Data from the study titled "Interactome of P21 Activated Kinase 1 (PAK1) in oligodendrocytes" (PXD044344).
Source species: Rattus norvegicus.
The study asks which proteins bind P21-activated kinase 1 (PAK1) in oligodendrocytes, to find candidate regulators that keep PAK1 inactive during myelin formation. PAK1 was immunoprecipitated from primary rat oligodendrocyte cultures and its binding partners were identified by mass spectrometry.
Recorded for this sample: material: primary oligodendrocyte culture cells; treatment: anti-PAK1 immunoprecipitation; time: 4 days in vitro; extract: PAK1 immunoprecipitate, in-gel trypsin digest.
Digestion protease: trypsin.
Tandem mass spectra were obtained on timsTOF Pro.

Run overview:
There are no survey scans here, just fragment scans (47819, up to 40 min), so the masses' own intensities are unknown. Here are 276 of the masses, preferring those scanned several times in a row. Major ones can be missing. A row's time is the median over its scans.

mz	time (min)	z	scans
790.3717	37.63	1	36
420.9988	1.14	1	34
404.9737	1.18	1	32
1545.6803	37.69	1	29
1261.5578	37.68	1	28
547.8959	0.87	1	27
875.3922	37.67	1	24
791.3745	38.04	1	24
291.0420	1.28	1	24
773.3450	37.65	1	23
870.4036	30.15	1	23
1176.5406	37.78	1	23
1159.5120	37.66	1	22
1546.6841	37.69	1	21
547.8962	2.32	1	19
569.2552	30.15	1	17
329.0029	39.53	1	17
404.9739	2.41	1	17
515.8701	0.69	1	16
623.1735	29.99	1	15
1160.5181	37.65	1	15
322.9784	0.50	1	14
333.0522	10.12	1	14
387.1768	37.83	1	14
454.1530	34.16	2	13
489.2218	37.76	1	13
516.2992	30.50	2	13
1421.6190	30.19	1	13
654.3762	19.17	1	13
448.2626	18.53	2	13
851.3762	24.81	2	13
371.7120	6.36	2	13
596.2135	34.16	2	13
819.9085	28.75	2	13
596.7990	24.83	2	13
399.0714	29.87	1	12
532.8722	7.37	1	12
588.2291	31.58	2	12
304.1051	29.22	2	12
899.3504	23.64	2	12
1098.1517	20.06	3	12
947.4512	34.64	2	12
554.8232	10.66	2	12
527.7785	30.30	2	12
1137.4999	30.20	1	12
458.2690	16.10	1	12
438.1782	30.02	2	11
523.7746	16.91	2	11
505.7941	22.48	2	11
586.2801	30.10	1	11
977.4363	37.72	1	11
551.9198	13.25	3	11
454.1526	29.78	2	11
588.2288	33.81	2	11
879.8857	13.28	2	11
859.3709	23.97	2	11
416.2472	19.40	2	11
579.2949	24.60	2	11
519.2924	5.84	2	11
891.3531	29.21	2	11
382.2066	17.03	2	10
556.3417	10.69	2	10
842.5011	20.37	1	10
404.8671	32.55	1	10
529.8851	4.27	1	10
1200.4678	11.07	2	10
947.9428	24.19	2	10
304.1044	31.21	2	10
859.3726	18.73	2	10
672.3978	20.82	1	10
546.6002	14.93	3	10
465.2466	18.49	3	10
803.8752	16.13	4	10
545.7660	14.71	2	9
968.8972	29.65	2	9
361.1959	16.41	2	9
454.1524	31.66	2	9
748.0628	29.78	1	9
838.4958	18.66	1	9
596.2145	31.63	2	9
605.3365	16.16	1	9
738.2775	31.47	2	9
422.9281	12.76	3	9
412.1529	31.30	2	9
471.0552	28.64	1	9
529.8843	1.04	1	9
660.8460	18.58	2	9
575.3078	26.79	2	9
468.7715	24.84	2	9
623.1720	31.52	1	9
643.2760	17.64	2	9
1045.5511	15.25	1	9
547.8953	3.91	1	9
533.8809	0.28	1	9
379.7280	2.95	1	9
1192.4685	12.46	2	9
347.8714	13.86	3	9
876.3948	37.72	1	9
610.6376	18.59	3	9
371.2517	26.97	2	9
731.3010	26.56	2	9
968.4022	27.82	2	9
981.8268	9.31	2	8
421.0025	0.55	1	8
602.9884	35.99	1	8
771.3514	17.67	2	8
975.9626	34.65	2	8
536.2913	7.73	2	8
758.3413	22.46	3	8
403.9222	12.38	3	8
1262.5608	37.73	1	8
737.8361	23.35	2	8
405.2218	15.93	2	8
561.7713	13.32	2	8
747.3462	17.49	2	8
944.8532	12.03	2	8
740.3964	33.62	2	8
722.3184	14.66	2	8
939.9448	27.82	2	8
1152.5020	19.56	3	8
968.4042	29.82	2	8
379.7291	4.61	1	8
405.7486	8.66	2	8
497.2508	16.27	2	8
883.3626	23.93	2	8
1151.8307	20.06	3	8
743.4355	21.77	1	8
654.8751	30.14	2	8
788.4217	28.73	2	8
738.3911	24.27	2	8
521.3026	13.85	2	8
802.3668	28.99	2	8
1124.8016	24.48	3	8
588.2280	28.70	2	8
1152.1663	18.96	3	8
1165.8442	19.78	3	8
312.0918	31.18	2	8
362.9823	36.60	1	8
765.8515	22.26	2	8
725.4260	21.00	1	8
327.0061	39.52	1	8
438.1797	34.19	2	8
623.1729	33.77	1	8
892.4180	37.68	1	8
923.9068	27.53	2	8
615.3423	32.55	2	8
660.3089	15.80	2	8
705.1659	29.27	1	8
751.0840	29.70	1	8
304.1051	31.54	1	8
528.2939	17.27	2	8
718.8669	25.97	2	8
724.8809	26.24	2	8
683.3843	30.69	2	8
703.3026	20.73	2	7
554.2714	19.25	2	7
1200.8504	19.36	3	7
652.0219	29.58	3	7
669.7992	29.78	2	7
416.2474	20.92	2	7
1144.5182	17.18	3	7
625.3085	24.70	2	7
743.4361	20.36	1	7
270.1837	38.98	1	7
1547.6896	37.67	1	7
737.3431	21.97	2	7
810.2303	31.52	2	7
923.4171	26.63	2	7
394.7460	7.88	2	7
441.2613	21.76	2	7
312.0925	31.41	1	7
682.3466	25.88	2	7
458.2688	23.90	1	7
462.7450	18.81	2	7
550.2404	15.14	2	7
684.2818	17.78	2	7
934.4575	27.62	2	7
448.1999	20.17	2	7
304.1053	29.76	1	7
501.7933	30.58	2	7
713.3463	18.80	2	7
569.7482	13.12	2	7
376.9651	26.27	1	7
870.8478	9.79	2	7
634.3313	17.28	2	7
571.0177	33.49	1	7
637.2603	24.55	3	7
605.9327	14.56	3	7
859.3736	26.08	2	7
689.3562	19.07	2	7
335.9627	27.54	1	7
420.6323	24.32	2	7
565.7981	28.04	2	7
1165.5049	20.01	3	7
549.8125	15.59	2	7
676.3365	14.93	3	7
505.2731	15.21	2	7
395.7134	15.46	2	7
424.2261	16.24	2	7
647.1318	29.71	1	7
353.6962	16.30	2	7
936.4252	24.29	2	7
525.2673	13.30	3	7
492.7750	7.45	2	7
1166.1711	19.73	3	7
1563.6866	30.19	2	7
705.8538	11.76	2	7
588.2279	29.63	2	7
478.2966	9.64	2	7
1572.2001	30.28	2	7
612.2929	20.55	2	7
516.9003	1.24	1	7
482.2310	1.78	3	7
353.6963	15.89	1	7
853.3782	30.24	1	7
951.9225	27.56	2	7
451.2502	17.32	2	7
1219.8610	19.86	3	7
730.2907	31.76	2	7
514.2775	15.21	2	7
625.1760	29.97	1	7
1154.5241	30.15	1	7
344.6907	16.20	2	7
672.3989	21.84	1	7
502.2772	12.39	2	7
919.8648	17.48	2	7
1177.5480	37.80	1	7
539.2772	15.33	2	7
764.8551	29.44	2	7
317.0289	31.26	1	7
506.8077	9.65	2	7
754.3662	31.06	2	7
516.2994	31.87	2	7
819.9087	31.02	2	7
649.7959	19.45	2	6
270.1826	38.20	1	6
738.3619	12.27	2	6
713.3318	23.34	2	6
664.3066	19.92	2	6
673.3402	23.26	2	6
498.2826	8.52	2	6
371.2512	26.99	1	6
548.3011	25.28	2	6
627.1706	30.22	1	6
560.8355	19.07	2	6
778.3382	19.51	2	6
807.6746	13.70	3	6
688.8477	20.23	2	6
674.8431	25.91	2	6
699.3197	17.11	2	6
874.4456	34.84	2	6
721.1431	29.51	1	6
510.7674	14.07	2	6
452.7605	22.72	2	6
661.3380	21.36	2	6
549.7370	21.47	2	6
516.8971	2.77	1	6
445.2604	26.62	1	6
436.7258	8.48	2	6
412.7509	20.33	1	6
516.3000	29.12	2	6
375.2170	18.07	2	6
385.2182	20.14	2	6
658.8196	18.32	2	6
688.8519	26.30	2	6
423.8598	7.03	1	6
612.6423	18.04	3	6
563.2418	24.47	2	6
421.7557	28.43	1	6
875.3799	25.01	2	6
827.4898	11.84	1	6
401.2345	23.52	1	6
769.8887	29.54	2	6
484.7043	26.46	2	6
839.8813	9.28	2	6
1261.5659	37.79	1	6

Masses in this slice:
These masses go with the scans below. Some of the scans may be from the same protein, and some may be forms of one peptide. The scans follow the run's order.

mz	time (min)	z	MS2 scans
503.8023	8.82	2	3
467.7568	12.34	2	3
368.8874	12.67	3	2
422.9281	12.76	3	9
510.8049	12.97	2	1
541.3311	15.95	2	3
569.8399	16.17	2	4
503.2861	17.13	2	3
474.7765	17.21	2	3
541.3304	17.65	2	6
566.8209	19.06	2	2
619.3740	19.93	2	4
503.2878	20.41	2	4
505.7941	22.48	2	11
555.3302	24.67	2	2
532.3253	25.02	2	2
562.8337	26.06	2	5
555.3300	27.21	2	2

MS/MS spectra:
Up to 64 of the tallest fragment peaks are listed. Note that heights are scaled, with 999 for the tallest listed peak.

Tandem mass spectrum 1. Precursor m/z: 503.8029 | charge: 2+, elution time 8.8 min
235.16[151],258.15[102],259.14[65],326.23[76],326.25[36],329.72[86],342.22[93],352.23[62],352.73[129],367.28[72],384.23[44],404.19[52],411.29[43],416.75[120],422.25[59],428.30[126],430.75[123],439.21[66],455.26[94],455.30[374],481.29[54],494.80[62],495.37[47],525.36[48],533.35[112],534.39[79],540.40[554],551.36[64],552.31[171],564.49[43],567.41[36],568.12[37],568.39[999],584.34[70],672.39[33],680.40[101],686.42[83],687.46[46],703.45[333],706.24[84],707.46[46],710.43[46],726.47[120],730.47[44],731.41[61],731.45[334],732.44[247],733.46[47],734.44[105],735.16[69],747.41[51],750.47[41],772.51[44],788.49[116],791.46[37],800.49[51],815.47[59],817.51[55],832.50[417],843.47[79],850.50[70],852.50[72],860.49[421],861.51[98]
Candidate peptides:
#1 [+57.0215]-RKLIYEK	low
#2 RK[+57.0215]LIYEK	very low
Source protein: Large ribosomal subunit protein uL30 (Rpl7, P05426), if the peptide is right
Peak labels for the leading candidate: 568.39 [b4], 540.40 [a4], 860.49 [b6], 832.50 [a6], 455.30 [b3], 731.45 [b5], 703.45 [a5], 430.75 [b6^2], 342.22 [b2], 843.47 [b6-NH3], 439.21 [y3], 551.36 [b4-NH3], 494.80 [prec-H2O^2]

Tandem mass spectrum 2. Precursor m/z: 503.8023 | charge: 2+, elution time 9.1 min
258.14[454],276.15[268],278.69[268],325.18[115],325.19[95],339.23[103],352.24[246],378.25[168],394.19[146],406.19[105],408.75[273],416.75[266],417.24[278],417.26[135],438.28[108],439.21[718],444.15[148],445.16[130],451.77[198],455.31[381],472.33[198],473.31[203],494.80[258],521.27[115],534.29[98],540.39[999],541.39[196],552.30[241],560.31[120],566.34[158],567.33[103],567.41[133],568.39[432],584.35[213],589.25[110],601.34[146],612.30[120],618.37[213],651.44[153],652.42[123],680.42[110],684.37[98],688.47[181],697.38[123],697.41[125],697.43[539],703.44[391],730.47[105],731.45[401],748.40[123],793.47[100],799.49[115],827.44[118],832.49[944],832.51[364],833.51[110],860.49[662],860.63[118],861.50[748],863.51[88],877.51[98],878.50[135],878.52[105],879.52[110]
Candidate peptides:
#1 [+57.0215]-RKLIYEK	high
Source protein: Large ribosomal subunit protein uL30 (Rpl7, P05426)
Peak labels: 540.39 [a4], 439.21 [y3], 860.49 [b6], 258.14 [y2-H2O], 568.39 [b4], 731.45 [b5], 455.31 [b3], 276.15 [y2], 494.80 [prec-H2O^2], 552.30 [y4], 438.28 [b3-NH3], 406.19 [internal IYE], 793.47 [y6], 534.29 [y4-H2O], 325.19 [b2-NH3]

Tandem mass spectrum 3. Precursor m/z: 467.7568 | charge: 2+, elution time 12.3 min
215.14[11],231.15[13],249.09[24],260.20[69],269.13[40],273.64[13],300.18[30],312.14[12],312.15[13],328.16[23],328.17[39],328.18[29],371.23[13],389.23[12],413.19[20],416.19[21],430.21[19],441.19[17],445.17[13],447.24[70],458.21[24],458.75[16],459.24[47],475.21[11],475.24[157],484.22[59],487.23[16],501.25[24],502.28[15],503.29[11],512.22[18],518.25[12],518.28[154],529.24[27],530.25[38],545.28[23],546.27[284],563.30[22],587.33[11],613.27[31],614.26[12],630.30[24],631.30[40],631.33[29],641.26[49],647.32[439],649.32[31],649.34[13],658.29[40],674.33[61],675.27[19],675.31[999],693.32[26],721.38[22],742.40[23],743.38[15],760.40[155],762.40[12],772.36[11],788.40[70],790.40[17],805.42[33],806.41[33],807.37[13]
Candidate peptides:
#1 [+57.0215]-RNFAELK	high
Source protein: Large ribosomal subunit protein uL30 (Rpl7, P05426)
Peak labels: 675.31 [b5], 647.32 [a5], 546.27 [b4], 475.24 [b3], 760.40 [a6], 518.28 [a4], 788.40 [b6], 447.24 [a3], 260.20 [y2], 459.24 [prec-NH3^2], 658.29 [b5-NH3], 328.17 [b2], 300.18 [a2], 529.24 [b4-NH3], 458.21 [b3-NH3], 721.38 [y6], 458.75 [prec-H2O^2], 273.64 [b4^2], 371.23 [y3-H2O], 389.23 [y3]

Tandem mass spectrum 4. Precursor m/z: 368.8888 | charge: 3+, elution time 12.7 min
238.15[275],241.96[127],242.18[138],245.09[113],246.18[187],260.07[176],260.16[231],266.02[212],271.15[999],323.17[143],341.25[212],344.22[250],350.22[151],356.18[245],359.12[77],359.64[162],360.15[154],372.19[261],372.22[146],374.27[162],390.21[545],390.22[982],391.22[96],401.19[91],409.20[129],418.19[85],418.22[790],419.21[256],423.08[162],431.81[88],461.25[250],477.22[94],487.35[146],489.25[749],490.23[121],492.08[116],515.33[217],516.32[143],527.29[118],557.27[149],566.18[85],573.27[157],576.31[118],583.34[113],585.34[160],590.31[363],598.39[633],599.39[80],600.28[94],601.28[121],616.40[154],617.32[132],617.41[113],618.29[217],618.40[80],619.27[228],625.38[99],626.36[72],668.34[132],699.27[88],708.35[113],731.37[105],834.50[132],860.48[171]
Candidate peptides:
#1 RNFAELKVK	very high
Source protein: Large ribosomal subunit protein uL30 (Rpl7, P05426)
Peak labels: 271.15 [b2], 390.22 [a3], 418.22 [b3], 489.25 [b4], 598.39 [y5-H2O], 344.22 [y6^2], 618.29 [b5], 341.25 [internal LKV], 246.18 [y2], 374.27 [y3], 616.40 [y5], 487.35 [y4], 242.18 [internal LK], 834.50 [y7], 601.28 [b5-NH3], 731.37 [b6], 600.28 [b5-H2O], 401.19 [b3-NH3]

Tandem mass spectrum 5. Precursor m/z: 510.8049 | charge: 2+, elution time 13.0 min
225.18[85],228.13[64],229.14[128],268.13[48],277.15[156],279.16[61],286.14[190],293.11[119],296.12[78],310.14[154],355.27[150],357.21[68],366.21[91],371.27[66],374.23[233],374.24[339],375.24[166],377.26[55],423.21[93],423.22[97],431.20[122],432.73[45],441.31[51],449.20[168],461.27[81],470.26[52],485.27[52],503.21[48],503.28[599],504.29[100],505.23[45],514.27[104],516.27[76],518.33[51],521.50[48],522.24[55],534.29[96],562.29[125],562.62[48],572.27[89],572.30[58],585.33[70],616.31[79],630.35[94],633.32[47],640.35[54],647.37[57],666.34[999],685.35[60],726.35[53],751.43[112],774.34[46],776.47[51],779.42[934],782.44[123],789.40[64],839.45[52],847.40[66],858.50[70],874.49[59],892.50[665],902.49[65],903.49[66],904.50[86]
Candidate peptides:
#1 KLIYEKAK[+27.9949]	low
#2 KLIYEK[+27.9949]AK	low
Source protein: Large ribosomal subunit protein uL30 (Rpl7, P05426)
Peak labels for the leading candidate: 666.34 [y5], 779.42 [y6], 892.50 [y7], 503.28 [y4], 374.24 [y3], 277.15 [internal IY], 355.27 [b3], 293.11 [internal YE], 534.29 [internal IYEK], 630.35 [b5-NH3], 357.21 [y3-NH3], 228.13 [y2-H2O], 874.49 [y7-H2O], 647.37 [b5], 485.27 [y4-H2O], 518.33 [b4]

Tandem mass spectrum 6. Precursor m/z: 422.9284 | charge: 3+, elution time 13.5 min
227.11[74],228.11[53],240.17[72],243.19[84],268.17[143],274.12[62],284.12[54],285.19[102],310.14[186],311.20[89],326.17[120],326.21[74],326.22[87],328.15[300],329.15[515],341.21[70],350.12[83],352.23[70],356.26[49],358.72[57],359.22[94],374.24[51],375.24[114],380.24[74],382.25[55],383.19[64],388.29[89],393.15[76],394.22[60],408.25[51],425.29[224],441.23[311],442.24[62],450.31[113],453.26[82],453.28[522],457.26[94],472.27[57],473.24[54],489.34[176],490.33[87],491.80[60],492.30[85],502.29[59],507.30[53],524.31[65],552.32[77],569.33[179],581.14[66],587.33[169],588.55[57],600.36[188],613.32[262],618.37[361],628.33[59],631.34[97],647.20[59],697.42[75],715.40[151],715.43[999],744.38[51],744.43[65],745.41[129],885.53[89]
Candidate peptides:
#1 [+57.0215]-KVPAVPETLKK	moderate
#2 K[+57.0215]VPAVPETLKK	very low
Source protein: Large ribosomal subunit protein uL30 (Rpl7, P05426), if the peptide is right
Peak labels for the leading candidate: 715.43 [y6], 453.28 [b4], 618.37 [y5], 328.15 [internal PET], 425.29 [a4], 600.36 [y5-H2O], 310.14 [internal PET-H2O], 569.33 [internal PETLK], 489.34 [y4], 268.17 [b2-NH3], 285.19 [b2], 388.29 [y3], 885.53 [y8], 552.32 [b10-NH3^2], 697.42 [y6-H2O], 491.80 [y9^2], 472.27 [internal ETLK], 382.25 [b3]

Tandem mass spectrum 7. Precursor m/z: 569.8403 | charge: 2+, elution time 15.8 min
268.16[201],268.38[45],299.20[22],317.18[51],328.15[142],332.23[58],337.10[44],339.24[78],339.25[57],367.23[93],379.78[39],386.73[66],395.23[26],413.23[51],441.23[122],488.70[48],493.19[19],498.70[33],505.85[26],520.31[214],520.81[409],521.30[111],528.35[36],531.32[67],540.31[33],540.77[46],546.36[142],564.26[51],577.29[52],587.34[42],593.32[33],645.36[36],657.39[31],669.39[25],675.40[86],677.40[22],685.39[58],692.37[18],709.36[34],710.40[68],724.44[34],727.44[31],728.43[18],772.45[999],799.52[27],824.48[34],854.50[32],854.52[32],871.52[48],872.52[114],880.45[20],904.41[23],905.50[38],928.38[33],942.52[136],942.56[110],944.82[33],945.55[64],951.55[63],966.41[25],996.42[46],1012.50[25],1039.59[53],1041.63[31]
Candidate peptides:
#1 VPAVPETLK[+57.0215]K	moderate
#2 VPAVPETLKK[+57.0215]	very low
Source protein: Large ribosomal subunit protein uL30 (Rpl7, P05426), if the peptide is right
Peak labels for the leading candidate: 772.45 [y6], 520.31 [y9^2], 268.16 [b3], 328.15 [internal PET], 546.36 [y4], 441.23 [internal PETL], 942.56 [y8], 367.23 [b4], 675.40 [y5], 339.24 [a4], 386.73 [y6^2], 332.23 [y2], 1039.59 [y9], 871.52 [y7], 528.35 [y4-H2O], 593.32 [b6], 854.50 [y7-NH3], 657.39 [y5-H2O], 299.20 [internal LK[+57.0215]]

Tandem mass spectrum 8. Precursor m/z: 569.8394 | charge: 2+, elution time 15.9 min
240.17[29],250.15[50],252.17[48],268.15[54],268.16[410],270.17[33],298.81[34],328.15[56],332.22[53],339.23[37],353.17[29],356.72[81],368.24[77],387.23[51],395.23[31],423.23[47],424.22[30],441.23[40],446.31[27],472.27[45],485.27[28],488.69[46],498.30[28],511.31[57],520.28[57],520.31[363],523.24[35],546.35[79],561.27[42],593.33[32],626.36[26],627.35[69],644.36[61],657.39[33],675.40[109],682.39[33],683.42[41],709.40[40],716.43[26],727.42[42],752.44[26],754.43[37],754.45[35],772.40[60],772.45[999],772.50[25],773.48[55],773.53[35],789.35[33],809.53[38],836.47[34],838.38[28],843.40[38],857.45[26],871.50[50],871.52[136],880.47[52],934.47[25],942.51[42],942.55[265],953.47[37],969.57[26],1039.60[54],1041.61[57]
Candidate peptides:
#1 VPAVPETLK[+57.0215]K	moderate
Source protein: Large ribosomal subunit protein uL30 (Rpl7, P05426), if the peptide is right
Peak labels: 772.45 [y6], 268.16 [b3], 520.31 [y9^2], 942.55 [y8], 871.52 [y7], 675.40 [y5], 546.35 [y4], 511.31 [y9-H2O^2], 328.15 [internal PET], 1039.60 [y9], 250.15 [b3-H2O], 441.23 [internal PETL], 754.45 [y6-H2O], 657.39 [y5-H2O], 593.33 [b6], 240.17 [a3]

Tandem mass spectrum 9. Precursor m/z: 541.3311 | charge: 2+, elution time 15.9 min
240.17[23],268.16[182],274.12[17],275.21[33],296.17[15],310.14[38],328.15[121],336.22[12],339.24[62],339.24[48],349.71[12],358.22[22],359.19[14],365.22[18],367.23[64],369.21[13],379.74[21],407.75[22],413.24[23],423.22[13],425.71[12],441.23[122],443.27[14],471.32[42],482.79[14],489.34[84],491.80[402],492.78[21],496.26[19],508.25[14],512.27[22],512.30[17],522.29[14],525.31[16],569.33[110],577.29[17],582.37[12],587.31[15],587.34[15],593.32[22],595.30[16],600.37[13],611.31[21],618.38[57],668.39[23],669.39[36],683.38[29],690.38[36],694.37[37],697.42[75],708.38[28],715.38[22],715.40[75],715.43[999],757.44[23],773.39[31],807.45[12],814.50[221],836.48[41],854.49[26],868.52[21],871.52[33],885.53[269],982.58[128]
Candidate peptides:
#1 VPAVPETLKK	very high
Source protein: Large ribosomal subunit protein uL30 (Rpl7, P05426)
Peak labels: 715.43 [y6], 491.80 [y9^2], 885.53 [y8], 814.50 [y7], 268.16 [b3], 982.58 [y9], 441.23 [internal PETL], 569.33 [internal PETLK], 489.34 [y4], 697.42 [y6-H2O], 367.23 [b4], 339.24 [a4], 618.38 [y5], 471.32 [y4-H2O], 694.37 [b7], 275.21 [y2], 240.17 [a3], 407.75 [y7^2], 593.32 [b6], 358.22 [y6^2], 868.52 [y8-NH3], 595.30 [internal PAVPET], 443.27 [y8^2], 482.79 [y9-H2O^2], 600.37 [y5-H2O], 807.45 [b8]

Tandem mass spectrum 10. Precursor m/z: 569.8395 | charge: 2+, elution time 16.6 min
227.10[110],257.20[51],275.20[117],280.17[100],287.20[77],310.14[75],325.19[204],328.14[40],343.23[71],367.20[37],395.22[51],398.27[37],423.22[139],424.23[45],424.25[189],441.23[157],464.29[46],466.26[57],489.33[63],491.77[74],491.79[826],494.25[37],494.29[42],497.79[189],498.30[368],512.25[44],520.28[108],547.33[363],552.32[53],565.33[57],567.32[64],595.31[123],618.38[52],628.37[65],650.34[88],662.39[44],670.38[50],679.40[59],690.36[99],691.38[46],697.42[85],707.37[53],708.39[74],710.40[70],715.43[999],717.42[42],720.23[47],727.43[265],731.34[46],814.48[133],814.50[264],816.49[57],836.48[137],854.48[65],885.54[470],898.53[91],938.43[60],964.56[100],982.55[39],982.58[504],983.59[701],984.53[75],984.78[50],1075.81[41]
Against scan 9, the neutral mass is about 57.02 Da heavier. Shared peaks include that scan's y2, y4, y5, y6, y7, y8, y9 and y9^2. Shifted by that mass: that scan's b3 to 325.19, b4 to 424.25, b6 to 650.34.
Candidate peptides:
#1 [+57.0215]-VPAVPETLKK	high
Source protein: Large ribosomal subunit protein uL30 (Rpl7, P05426)
Peak labels: 715.43 [y6], 491.79 [y9^2], 982.58 [y9], 885.54 [y8], 814.50 [y7], 325.19 [b3], 424.25 [b4], 441.23 [internal PETL], 275.20 [y2], 964.56 [y9-H2O], 650.34 [b6], 697.42 [y6-H2O], 343.23 [internal TLK], 489.33 [y4], 618.38 [y5], 257.20 [y2-H2O], 494.25 [internal PAVPE]

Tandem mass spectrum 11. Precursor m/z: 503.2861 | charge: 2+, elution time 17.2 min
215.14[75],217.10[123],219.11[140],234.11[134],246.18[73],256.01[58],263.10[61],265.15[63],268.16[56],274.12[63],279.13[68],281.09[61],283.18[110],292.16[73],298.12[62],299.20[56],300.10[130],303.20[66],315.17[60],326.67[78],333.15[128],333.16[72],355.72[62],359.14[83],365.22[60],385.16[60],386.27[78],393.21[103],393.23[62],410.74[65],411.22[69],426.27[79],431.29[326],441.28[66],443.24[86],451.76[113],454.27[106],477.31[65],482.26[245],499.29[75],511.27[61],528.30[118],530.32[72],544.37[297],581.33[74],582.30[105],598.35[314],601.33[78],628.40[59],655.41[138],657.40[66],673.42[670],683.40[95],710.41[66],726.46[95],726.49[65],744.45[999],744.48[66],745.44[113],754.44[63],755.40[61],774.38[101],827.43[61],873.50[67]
Candidate peptides:
#1 NFAELK[+57.0215]VK	moderate
#2 NFAELKVK[+57.0215]	very low
Source protein: Large ribosomal subunit protein uL30 (Rpl7, P05426), if the peptide is right
Peak labels for the leading candidate: 744.45 [y6], 673.42 [y5], 431.29 [y3], 544.37 [y4], 655.41 [y5-H2O], 333.15 [b3], 246.18 [y2], 873.50 [y7-H2O]

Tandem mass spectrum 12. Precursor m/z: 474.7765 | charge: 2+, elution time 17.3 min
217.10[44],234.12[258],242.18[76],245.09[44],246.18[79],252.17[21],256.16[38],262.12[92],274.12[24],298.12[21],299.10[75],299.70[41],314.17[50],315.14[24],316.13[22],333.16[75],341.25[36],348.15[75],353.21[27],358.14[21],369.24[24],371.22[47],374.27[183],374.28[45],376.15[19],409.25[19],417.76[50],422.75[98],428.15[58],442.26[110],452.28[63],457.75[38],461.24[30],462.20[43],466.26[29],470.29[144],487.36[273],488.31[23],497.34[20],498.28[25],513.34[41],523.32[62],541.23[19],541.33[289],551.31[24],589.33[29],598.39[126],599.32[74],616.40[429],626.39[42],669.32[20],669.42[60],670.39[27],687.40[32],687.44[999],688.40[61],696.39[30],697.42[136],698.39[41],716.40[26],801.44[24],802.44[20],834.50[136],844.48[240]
Relative to scan 4, this peptide measures about 156.11 Da lighter. Shared peaks include that scan's y2, y3, y4, y5 and y7. Moved by the same mass: scan 4's b3 to 262.12 (b2 here).
Candidate peptides:
#1 NFAELKVK	very high
Source protein: Large ribosomal subunit protein uL30 (Rpl7, P05426)
Peak labels: 687.44 [y6], 616.40 [y5], 487.36 [y4], 234.12 [a2], 374.27 [y3], 470.29 [internal ELKV], 834.50 [y7], 598.39 [y5-H2O], 442.26 [internal AELK], 262.12 [b2], 246.18 [y2], 242.18 [internal LK], 333.16 [b3], 348.15 [internal FAE], 669.42 [y6-H2O], 314.17 [internal AEL], 417.76 [y7^2], 371.22 [internal ELK], 245.09 [b2-NH3], 462.20 [b4], 299.70 [y5-H2O^2], 341.25 [internal LKV], 461.24 [internal FAEL], 466.26 [prec-NH3^2], 353.21 [internal ELK-H2O], 315.14 [b3-H2O], 316.13 [b3-NH3], 802.44 [b7], 409.25 [y7-NH3^2]

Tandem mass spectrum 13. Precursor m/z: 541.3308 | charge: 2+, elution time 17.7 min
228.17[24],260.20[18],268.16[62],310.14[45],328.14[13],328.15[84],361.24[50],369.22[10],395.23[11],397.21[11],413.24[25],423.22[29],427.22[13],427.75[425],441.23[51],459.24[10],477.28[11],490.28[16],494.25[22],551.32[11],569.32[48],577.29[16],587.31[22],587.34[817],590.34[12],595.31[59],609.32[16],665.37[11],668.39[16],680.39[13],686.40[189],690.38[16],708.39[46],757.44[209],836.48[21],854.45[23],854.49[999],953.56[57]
Candidate peptides:
#1 KVPAVPETLK	very high
Source protein: Large ribosomal subunit protein uL30 (Rpl7, P05426)
Peak labels: 854.49 [y8], 587.34 [y5], 427.75 [y8^2], 757.44 [y7], 686.40 [y6], 328.15 [internal PET], 268.16 [internal VPA], 595.31 [internal PAVPET], 953.56 [y9], 441.23 [internal PETL], 361.24 [y3], 569.32 [y5-H2O], 310.14 [internal PET-H2O], 228.17 [b2], 494.25 [internal PAVPE], 836.48 [y8-H2O], 260.20 [y2], 490.28 [y4], 668.39 [y6-H2O], 477.28 [y9^2], 397.21 [internal AVPE]

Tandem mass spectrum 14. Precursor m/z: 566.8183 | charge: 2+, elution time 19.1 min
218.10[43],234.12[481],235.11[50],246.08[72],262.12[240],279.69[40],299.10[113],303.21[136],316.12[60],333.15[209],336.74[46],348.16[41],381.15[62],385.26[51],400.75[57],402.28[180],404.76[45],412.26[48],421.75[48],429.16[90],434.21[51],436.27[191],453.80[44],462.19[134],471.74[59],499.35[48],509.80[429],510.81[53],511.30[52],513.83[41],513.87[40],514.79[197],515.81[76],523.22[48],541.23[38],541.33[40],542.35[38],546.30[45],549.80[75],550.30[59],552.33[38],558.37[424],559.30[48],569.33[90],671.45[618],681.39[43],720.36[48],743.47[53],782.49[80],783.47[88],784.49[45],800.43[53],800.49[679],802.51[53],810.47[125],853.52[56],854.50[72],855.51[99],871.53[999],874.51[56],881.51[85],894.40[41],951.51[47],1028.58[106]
Against scan 12, this peptide measures about 184.08 Da heavier. The peaks in common include scan 12's b2, b3 and b4. Shifted by that mass, divided by the ion's charge: scan 12's y3 to 558.37 (y4 here), y4 to 671.45 (y5 here), y5 to 800.49 (y6 here), y6 to 871.53 (y7 here), y7^2 to 509.80 (y8^2 here).
Candidate peptides:
#1 NFAELK[+27.9949]VKR	high
Source protein: Large ribosomal subunit protein uL30 (Rpl7, P05426)
Peak labels: 871.53 [y7], 800.49 [y6], 671.45 [y5], 234.12 [a2], 509.80 [y8^2], 558.37 [y4], 262.12 [b2], 333.15 [b3], 436.27 [y7^2], 402.28 [y3], 303.21 [y2], 462.19 [b4], 783.47 [y6-NH3], 782.49 [y6-H2O], 854.50 [y7-NH3], 316.12 [b3-NH3], 400.75 [y6^2], 853.52 [y7-H2O], 385.26 [y3-NH3], 279.69 [y4^2]

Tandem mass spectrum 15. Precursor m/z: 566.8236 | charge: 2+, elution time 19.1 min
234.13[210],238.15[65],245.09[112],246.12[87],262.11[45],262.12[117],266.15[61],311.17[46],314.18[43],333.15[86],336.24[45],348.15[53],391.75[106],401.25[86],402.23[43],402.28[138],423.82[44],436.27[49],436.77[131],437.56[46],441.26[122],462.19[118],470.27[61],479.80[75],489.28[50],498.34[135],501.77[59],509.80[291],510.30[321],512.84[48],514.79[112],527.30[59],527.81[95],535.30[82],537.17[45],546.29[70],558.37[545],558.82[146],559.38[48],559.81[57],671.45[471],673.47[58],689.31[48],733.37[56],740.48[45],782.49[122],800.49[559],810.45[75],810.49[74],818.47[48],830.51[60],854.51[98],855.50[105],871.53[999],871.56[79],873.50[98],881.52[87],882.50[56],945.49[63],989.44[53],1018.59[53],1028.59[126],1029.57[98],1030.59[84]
The same precursor as scan 14 and at about the same time. Recurring here: that scan's b4, y3, y4, y5, y6, y7, y7^2 and y8^2.
Candidate peptides:
#1 NFAELK[+27.9949]VKR	moderate
#2 NFAELKVK[+27.9949]R	very low
Source protein: Large ribosomal subunit protein uL30 (Rpl7, P05426)
Peak labels for the leading candidate: 871.53 [y7], 800.49 [y6], 558.37 [y4], 671.45 [y5], 510.30 [y8^2 M+1], 509.80 [y8^2], 234.13 [a2], 402.28 [y3], 782.49 [y6-H2O], 462.19 [b4], 262.12 [b2], 245.09 [b2-NH3], 391.75 [y6-H2O^2], 855.50 [y7-NH3 M+1], 854.51 [y7-NH3], 333.15 [b3], 1018.59 [y8], 436.27 [y7^2], 336.24 [y5^2]

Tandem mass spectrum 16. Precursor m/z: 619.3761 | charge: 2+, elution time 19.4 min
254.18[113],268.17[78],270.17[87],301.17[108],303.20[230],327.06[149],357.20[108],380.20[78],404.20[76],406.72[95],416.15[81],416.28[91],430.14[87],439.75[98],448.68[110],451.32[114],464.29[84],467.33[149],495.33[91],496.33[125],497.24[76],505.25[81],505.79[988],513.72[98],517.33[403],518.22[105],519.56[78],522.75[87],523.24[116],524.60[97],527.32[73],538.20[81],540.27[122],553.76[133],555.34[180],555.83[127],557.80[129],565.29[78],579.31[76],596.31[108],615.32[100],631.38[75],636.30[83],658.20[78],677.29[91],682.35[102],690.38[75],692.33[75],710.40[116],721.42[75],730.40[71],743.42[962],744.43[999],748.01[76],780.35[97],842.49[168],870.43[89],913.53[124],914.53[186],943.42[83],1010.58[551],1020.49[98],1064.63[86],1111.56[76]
Candidate peptides:
#1 KVPAVPETLKK[+27.9949]	low
#2 KVPAVPETLK[+27.9949]K	low
Source protein: Large ribosomal subunit protein uL30 (Rpl7, P05426)
Peak labels for the leading candidate: 505.79 [y9^2], 743.42 [y6], 1010.58 [y9], 517.33 [y4], 303.20 [y2], 555.34 [y10^2], 842.49 [y7], 467.33 [a5], 913.53 [y8], 416.28 [y3], 495.33 [b5], 721.42 [b7]

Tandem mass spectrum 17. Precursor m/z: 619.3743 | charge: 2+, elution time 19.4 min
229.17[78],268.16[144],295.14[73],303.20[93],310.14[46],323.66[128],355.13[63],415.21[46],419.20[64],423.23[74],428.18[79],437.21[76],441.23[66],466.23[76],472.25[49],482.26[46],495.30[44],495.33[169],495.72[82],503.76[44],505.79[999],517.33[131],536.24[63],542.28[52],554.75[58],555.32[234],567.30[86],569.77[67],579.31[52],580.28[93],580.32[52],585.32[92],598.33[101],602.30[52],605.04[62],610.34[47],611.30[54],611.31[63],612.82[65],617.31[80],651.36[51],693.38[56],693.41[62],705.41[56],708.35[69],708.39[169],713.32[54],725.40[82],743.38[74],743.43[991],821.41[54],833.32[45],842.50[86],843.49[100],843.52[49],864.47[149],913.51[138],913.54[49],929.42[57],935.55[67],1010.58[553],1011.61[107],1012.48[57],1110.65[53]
Against scan 13, this peptide measures about 156.09 Da heavier. Moved by the same mass: scan 13's y3 to 517.33 (y4 here), y5 to 743.43 (y6 here), y6 to 842.50 (y7 here), y7 to 913.54 (y8 here), y8 to 1010.58 (y9 here).
Candidate peptides:
#1 KVPAVPETLK[+27.9949]K	moderate
#2 KVPAVPETLKK[+27.9949]	very low
Source protein: Large ribosomal subunit protein uL30 (Rpl7, P05426)
Peak labels for the leading candidate: 505.79 [y9^2], 743.43 [y6], 1010.58 [y9], 555.32 [y10^2], 495.33 [b5], 517.33 [y4], 303.20 [y2], 842.50 [y7], 725.40 [y6-H2O], 935.55 [b9], 913.54 [y8]

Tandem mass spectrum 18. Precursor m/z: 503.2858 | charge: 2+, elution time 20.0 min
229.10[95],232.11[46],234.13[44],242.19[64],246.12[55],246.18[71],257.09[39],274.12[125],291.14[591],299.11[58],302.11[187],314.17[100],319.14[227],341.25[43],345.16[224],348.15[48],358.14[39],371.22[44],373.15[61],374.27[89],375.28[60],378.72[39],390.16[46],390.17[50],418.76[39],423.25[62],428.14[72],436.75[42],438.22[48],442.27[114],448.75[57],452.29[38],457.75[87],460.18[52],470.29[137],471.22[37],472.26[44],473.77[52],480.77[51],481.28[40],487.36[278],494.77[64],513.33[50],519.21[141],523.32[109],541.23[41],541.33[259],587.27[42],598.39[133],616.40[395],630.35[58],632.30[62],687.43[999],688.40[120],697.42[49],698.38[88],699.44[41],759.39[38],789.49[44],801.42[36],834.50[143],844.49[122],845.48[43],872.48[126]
Relative to scan 12, the neutral mass is about 57.02 Da heavier. Shared peaks include scan 12's y2, y3, y4, y5, y6 and y7. Moved by the same mass: scan 12's b2 to 319.14, b3 to 390.17, b4 to 519.21.
Candidate peptides:
#1 [+57.0215]-NFAELKVK	moderate
Source protein: Large ribosomal subunit protein uL30 (Rpl7, P05426), if the peptide is right
Peak labels: 687.43 [y6], 291.14 [a2], 616.40 [y5], 487.36 [y4], 319.14 [b2], 302.11 [b2-NH3], 834.50 [y7], 519.21 [b4], 470.29 [internal ELKV], 598.39 [y5-H2O], 442.27 [internal AELK], 314.17 [internal AEL], 374.27 [y3], 246.18 [y2], 242.19 [internal LK], 494.77 [prec-NH3^2], 632.30 [b5], 373.15 [b3-NH3], 390.17 [b3], 348.15 [internal FAE], 341.25 [internal LKV]

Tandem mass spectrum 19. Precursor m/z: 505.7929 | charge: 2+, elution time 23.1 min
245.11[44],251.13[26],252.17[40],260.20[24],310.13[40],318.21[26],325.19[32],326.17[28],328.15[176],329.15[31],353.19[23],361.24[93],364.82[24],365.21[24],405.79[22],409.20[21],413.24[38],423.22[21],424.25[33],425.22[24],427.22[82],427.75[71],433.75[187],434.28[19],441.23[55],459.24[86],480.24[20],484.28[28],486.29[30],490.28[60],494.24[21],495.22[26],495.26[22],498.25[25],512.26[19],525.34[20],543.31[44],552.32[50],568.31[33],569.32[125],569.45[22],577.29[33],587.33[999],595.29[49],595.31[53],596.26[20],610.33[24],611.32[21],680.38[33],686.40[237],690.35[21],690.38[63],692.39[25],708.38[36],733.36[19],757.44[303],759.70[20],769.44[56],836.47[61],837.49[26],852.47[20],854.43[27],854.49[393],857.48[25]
Relative to scan 13, this peptide measures about 71.08 Da lighter. Recurring here: scan 13's y2, y3, y4, y5, y6, y7, y8 and y8^2.
Candidate peptides:
#1 [+57.0215]-VPAVPETLK	high
Source protein: Large ribosomal subunit protein uL30 (Rpl7, P05426)
Peak labels: 587.33 [y5], 854.49 [y8], 757.44 [y7], 686.40 [y6], 328.15 [internal PET], 569.32 [y5-H2O], 361.24 [y3], 427.22 [internal VPET], 427.75 [y8^2], 836.47 [y8-H2O], 490.28 [y4], 441.23 [internal PETL], 424.25 [b4], 325.19 [b3], 326.17 [internal VPE], 260.20 [y2]

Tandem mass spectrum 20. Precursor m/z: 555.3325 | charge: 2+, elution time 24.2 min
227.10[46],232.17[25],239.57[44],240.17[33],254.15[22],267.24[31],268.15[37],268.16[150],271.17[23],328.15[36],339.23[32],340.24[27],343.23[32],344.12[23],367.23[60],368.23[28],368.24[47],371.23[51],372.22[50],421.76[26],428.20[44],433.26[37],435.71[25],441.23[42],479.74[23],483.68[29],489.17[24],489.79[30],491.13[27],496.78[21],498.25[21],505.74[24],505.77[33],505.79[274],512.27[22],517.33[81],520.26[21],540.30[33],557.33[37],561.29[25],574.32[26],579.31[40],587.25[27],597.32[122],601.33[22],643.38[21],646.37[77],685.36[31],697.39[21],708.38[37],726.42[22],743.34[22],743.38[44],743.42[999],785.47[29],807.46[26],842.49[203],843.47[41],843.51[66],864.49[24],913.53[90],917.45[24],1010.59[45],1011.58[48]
Relative to scan 9, this peptide measures about 28.00 Da heavier. Recurring here: scan 9's b3, b4 and b8. Moved by the same mass, divided by the ion's charge: that scan's y4 to 517.33, y5 to 646.37, y6 to 743.42, y6^2 to 372.22, y7 to 842.49.
Candidate peptides:
#1 VPAVPETLK[+27.9949]K	low
#2 VPAVPETLKK[+27.9949]	very low
Source protein: Large ribosomal subunit protein uL30 (Rpl7, P05426)
Peak labels for the leading candidate: 743.42 [y6], 505.79 [y9^2], 842.49 [y7], 268.16 [b3], 597.32 [internal PETLK[+27.9949]], 913.53 [y8], 517.33 [y4], 646.37 [y5], 367.23 [b4], 372.22 [y6^2], 1010.59 [y9], 441.23 [internal PETL], 328.15 [internal PET], 240.17 [a3], 807.46 [b8]

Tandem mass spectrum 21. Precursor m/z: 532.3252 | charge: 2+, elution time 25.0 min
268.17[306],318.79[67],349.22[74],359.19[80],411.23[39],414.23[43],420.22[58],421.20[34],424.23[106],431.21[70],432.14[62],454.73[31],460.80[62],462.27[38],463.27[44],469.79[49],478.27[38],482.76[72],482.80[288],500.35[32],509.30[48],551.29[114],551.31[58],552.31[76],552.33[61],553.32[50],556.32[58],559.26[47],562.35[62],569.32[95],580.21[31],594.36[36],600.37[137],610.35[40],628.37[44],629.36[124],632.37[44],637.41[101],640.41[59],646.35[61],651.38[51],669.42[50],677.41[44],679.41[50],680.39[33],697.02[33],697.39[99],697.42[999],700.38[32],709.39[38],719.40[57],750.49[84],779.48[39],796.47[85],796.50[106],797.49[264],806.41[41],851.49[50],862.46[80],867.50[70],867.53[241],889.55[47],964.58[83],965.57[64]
Relative to scan 9, the neutral mass is about 18.01 Da lighter. The peaks in common include scan 9's b3. Moved by the same mass, divided by the ion's charge: that scan's y5 to 600.37, y6 to 697.42, y6^2 to 349.22, y7 to 796.50, y8 to 867.53.
Candidate peptides:
#1 VPAVPE[-18.0106]TLKK	low
#2 VPAVPET[-18.0106]LKK	very low
Source protein: Large ribosomal subunit protein uL30 (Rpl7, P05426), if the peptide is right
Peak labels for the leading candidate: 697.42 [y6], 268.17 [b3], 482.80 [y9^2], 867.53 [y8], 600.37 [y5], 796.50 [y7], 964.58 [y9], 349.22 [y6^2], 679.41 [y6-H2O], 680.39 [y6-NH3]

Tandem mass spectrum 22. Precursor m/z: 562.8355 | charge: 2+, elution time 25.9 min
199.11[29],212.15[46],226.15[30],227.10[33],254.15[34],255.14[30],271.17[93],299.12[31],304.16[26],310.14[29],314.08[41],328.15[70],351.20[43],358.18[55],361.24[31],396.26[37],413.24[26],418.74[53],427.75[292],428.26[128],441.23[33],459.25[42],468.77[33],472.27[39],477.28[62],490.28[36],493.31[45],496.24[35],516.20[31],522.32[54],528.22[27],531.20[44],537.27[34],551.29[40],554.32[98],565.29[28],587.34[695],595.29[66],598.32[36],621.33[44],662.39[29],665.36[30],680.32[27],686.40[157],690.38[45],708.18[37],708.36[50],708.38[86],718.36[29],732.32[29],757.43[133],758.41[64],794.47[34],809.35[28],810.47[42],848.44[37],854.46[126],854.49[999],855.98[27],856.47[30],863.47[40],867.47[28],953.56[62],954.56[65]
Against scan 13, the neutral mass is about 43.01 Da heavier. Shared peaks include that scan's y4, y5, y6, y7, y8, y8^2, y9 and y9^2. Shifted by that mass: scan 13's b2 to 271.17.
Candidate peptides:
#1 [+43.0058]-KVPAVPETLK	high
Source protein: Large ribosomal subunit protein uL30 (Rpl7, P05426)
Peak labels: 854.49 [y8], 587.34 [y5], 427.75 [y8^2], 686.40 [y6], 757.43 [y7], 554.32 [prec-NH3^2], 271.17 [b2], 328.15 [internal PET], 954.56 [y9 M+1], 477.28 [y9^2], 953.56 [y9], 418.74 [y8-H2O^2], 351.20 [b3-NH3], 472.27 [y4-H2O], 848.44 [b8-NH3], 490.28 [y4], 254.15 [b2-NH3], 441.23 [internal PETL], 468.77 [y9-NH3^2], 361.24 [y3], 310.14 [internal PET-H2O]

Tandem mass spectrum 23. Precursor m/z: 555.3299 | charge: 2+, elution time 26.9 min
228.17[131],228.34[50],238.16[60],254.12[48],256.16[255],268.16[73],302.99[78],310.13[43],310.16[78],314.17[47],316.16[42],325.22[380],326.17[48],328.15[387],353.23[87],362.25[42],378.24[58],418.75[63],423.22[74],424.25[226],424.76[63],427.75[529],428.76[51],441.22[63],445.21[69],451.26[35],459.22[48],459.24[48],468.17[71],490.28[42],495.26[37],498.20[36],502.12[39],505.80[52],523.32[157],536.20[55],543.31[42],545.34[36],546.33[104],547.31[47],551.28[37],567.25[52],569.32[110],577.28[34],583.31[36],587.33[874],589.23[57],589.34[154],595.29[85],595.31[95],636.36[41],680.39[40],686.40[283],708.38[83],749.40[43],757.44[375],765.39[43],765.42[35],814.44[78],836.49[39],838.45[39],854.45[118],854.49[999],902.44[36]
Compared with scan 13, the neutral mass is about 28.00 Da heavier. Recurring here: scan 13's y4, y5, y6, y7, y8 and y8^2. Shifted by that mass: that scan's b2 to 256.16.
Candidate peptides:
#1 K[+27.9949]VPAVPETLK	high
Source protein: Large ribosomal subunit protein uL30 (Rpl7, P05426)
Peak labels: 854.49 [y8], 587.33 [y5], 427.75 [y8^2], 328.15 [internal PET], 325.22 [a3], 757.44 [y7], 686.40 [y6], 256.16 [b2], 424.25 [b4], 523.32 [b5], 228.17 [a2], 569.32 [y5-H2O], 546.33 [prec-H2O^2], 268.16 [internal VPA], 238.16 [b2-H2O], 326.17 [internal VPE], 490.28 [y4]

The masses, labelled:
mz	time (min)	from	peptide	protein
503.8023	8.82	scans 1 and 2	[+57.0215]-RKLIYEK	Rpl7
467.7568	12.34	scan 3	[+57.0215]-RNFAELK	Rpl7
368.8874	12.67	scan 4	RNFAELKVK	Rpl7
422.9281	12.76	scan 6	[+57.0215]-KVPAVPETLKK (uncertain)	Rpl7, if the peptide is right
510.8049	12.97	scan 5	KLIYEKAK[+27.9949] (site uncertain)	Rpl7
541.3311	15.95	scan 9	VPAVPETLKK	Rpl7
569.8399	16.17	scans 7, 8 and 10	[+57.0215]-VPAVPETLKK	Rpl7
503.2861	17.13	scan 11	NFAELK[+57.0215]VK (uncertain)	Rpl7, if the peptide is right
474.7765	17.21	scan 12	NFAELKVK	Rpl7
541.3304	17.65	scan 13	KVPAVPETLK	Rpl7
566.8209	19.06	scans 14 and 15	NFAELK[+27.9949]VKR	Rpl7
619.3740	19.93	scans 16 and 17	KVPAVPETLK[+27.9949]K (site uncertain)	Rpl7
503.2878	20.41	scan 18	[+57.0215]-NFAELKVK (uncertain)	Rpl7, if the peptide is right
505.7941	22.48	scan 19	[+57.0215]-VPAVPETLK	Rpl7
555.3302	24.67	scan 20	VPAVPETLK[+27.9949]K (site uncertain)	Rpl7
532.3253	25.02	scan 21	VPAVPE[-18.0106]TLKK (uncertain)	Rpl7, if the peptide is right
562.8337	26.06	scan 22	[+43.0058]-KVPAVPETLK	Rpl7
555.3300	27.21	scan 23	K[+27.9949]VPAVPETLK	Rpl7

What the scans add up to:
- Scans 2, 3, 4, 5, 9, 10, 12, 13, 14, 15, 16, 17, 19, 20, 22 and 23: 10 peptides of Large ribosomal subunit protein uL30 (Rpl7, P05426). These scans cover residues 22-32, 35-44 and 59-67 of its 260 residues. Scans 1, 6, 7, 8, 11, 18 and 21 may belong here too.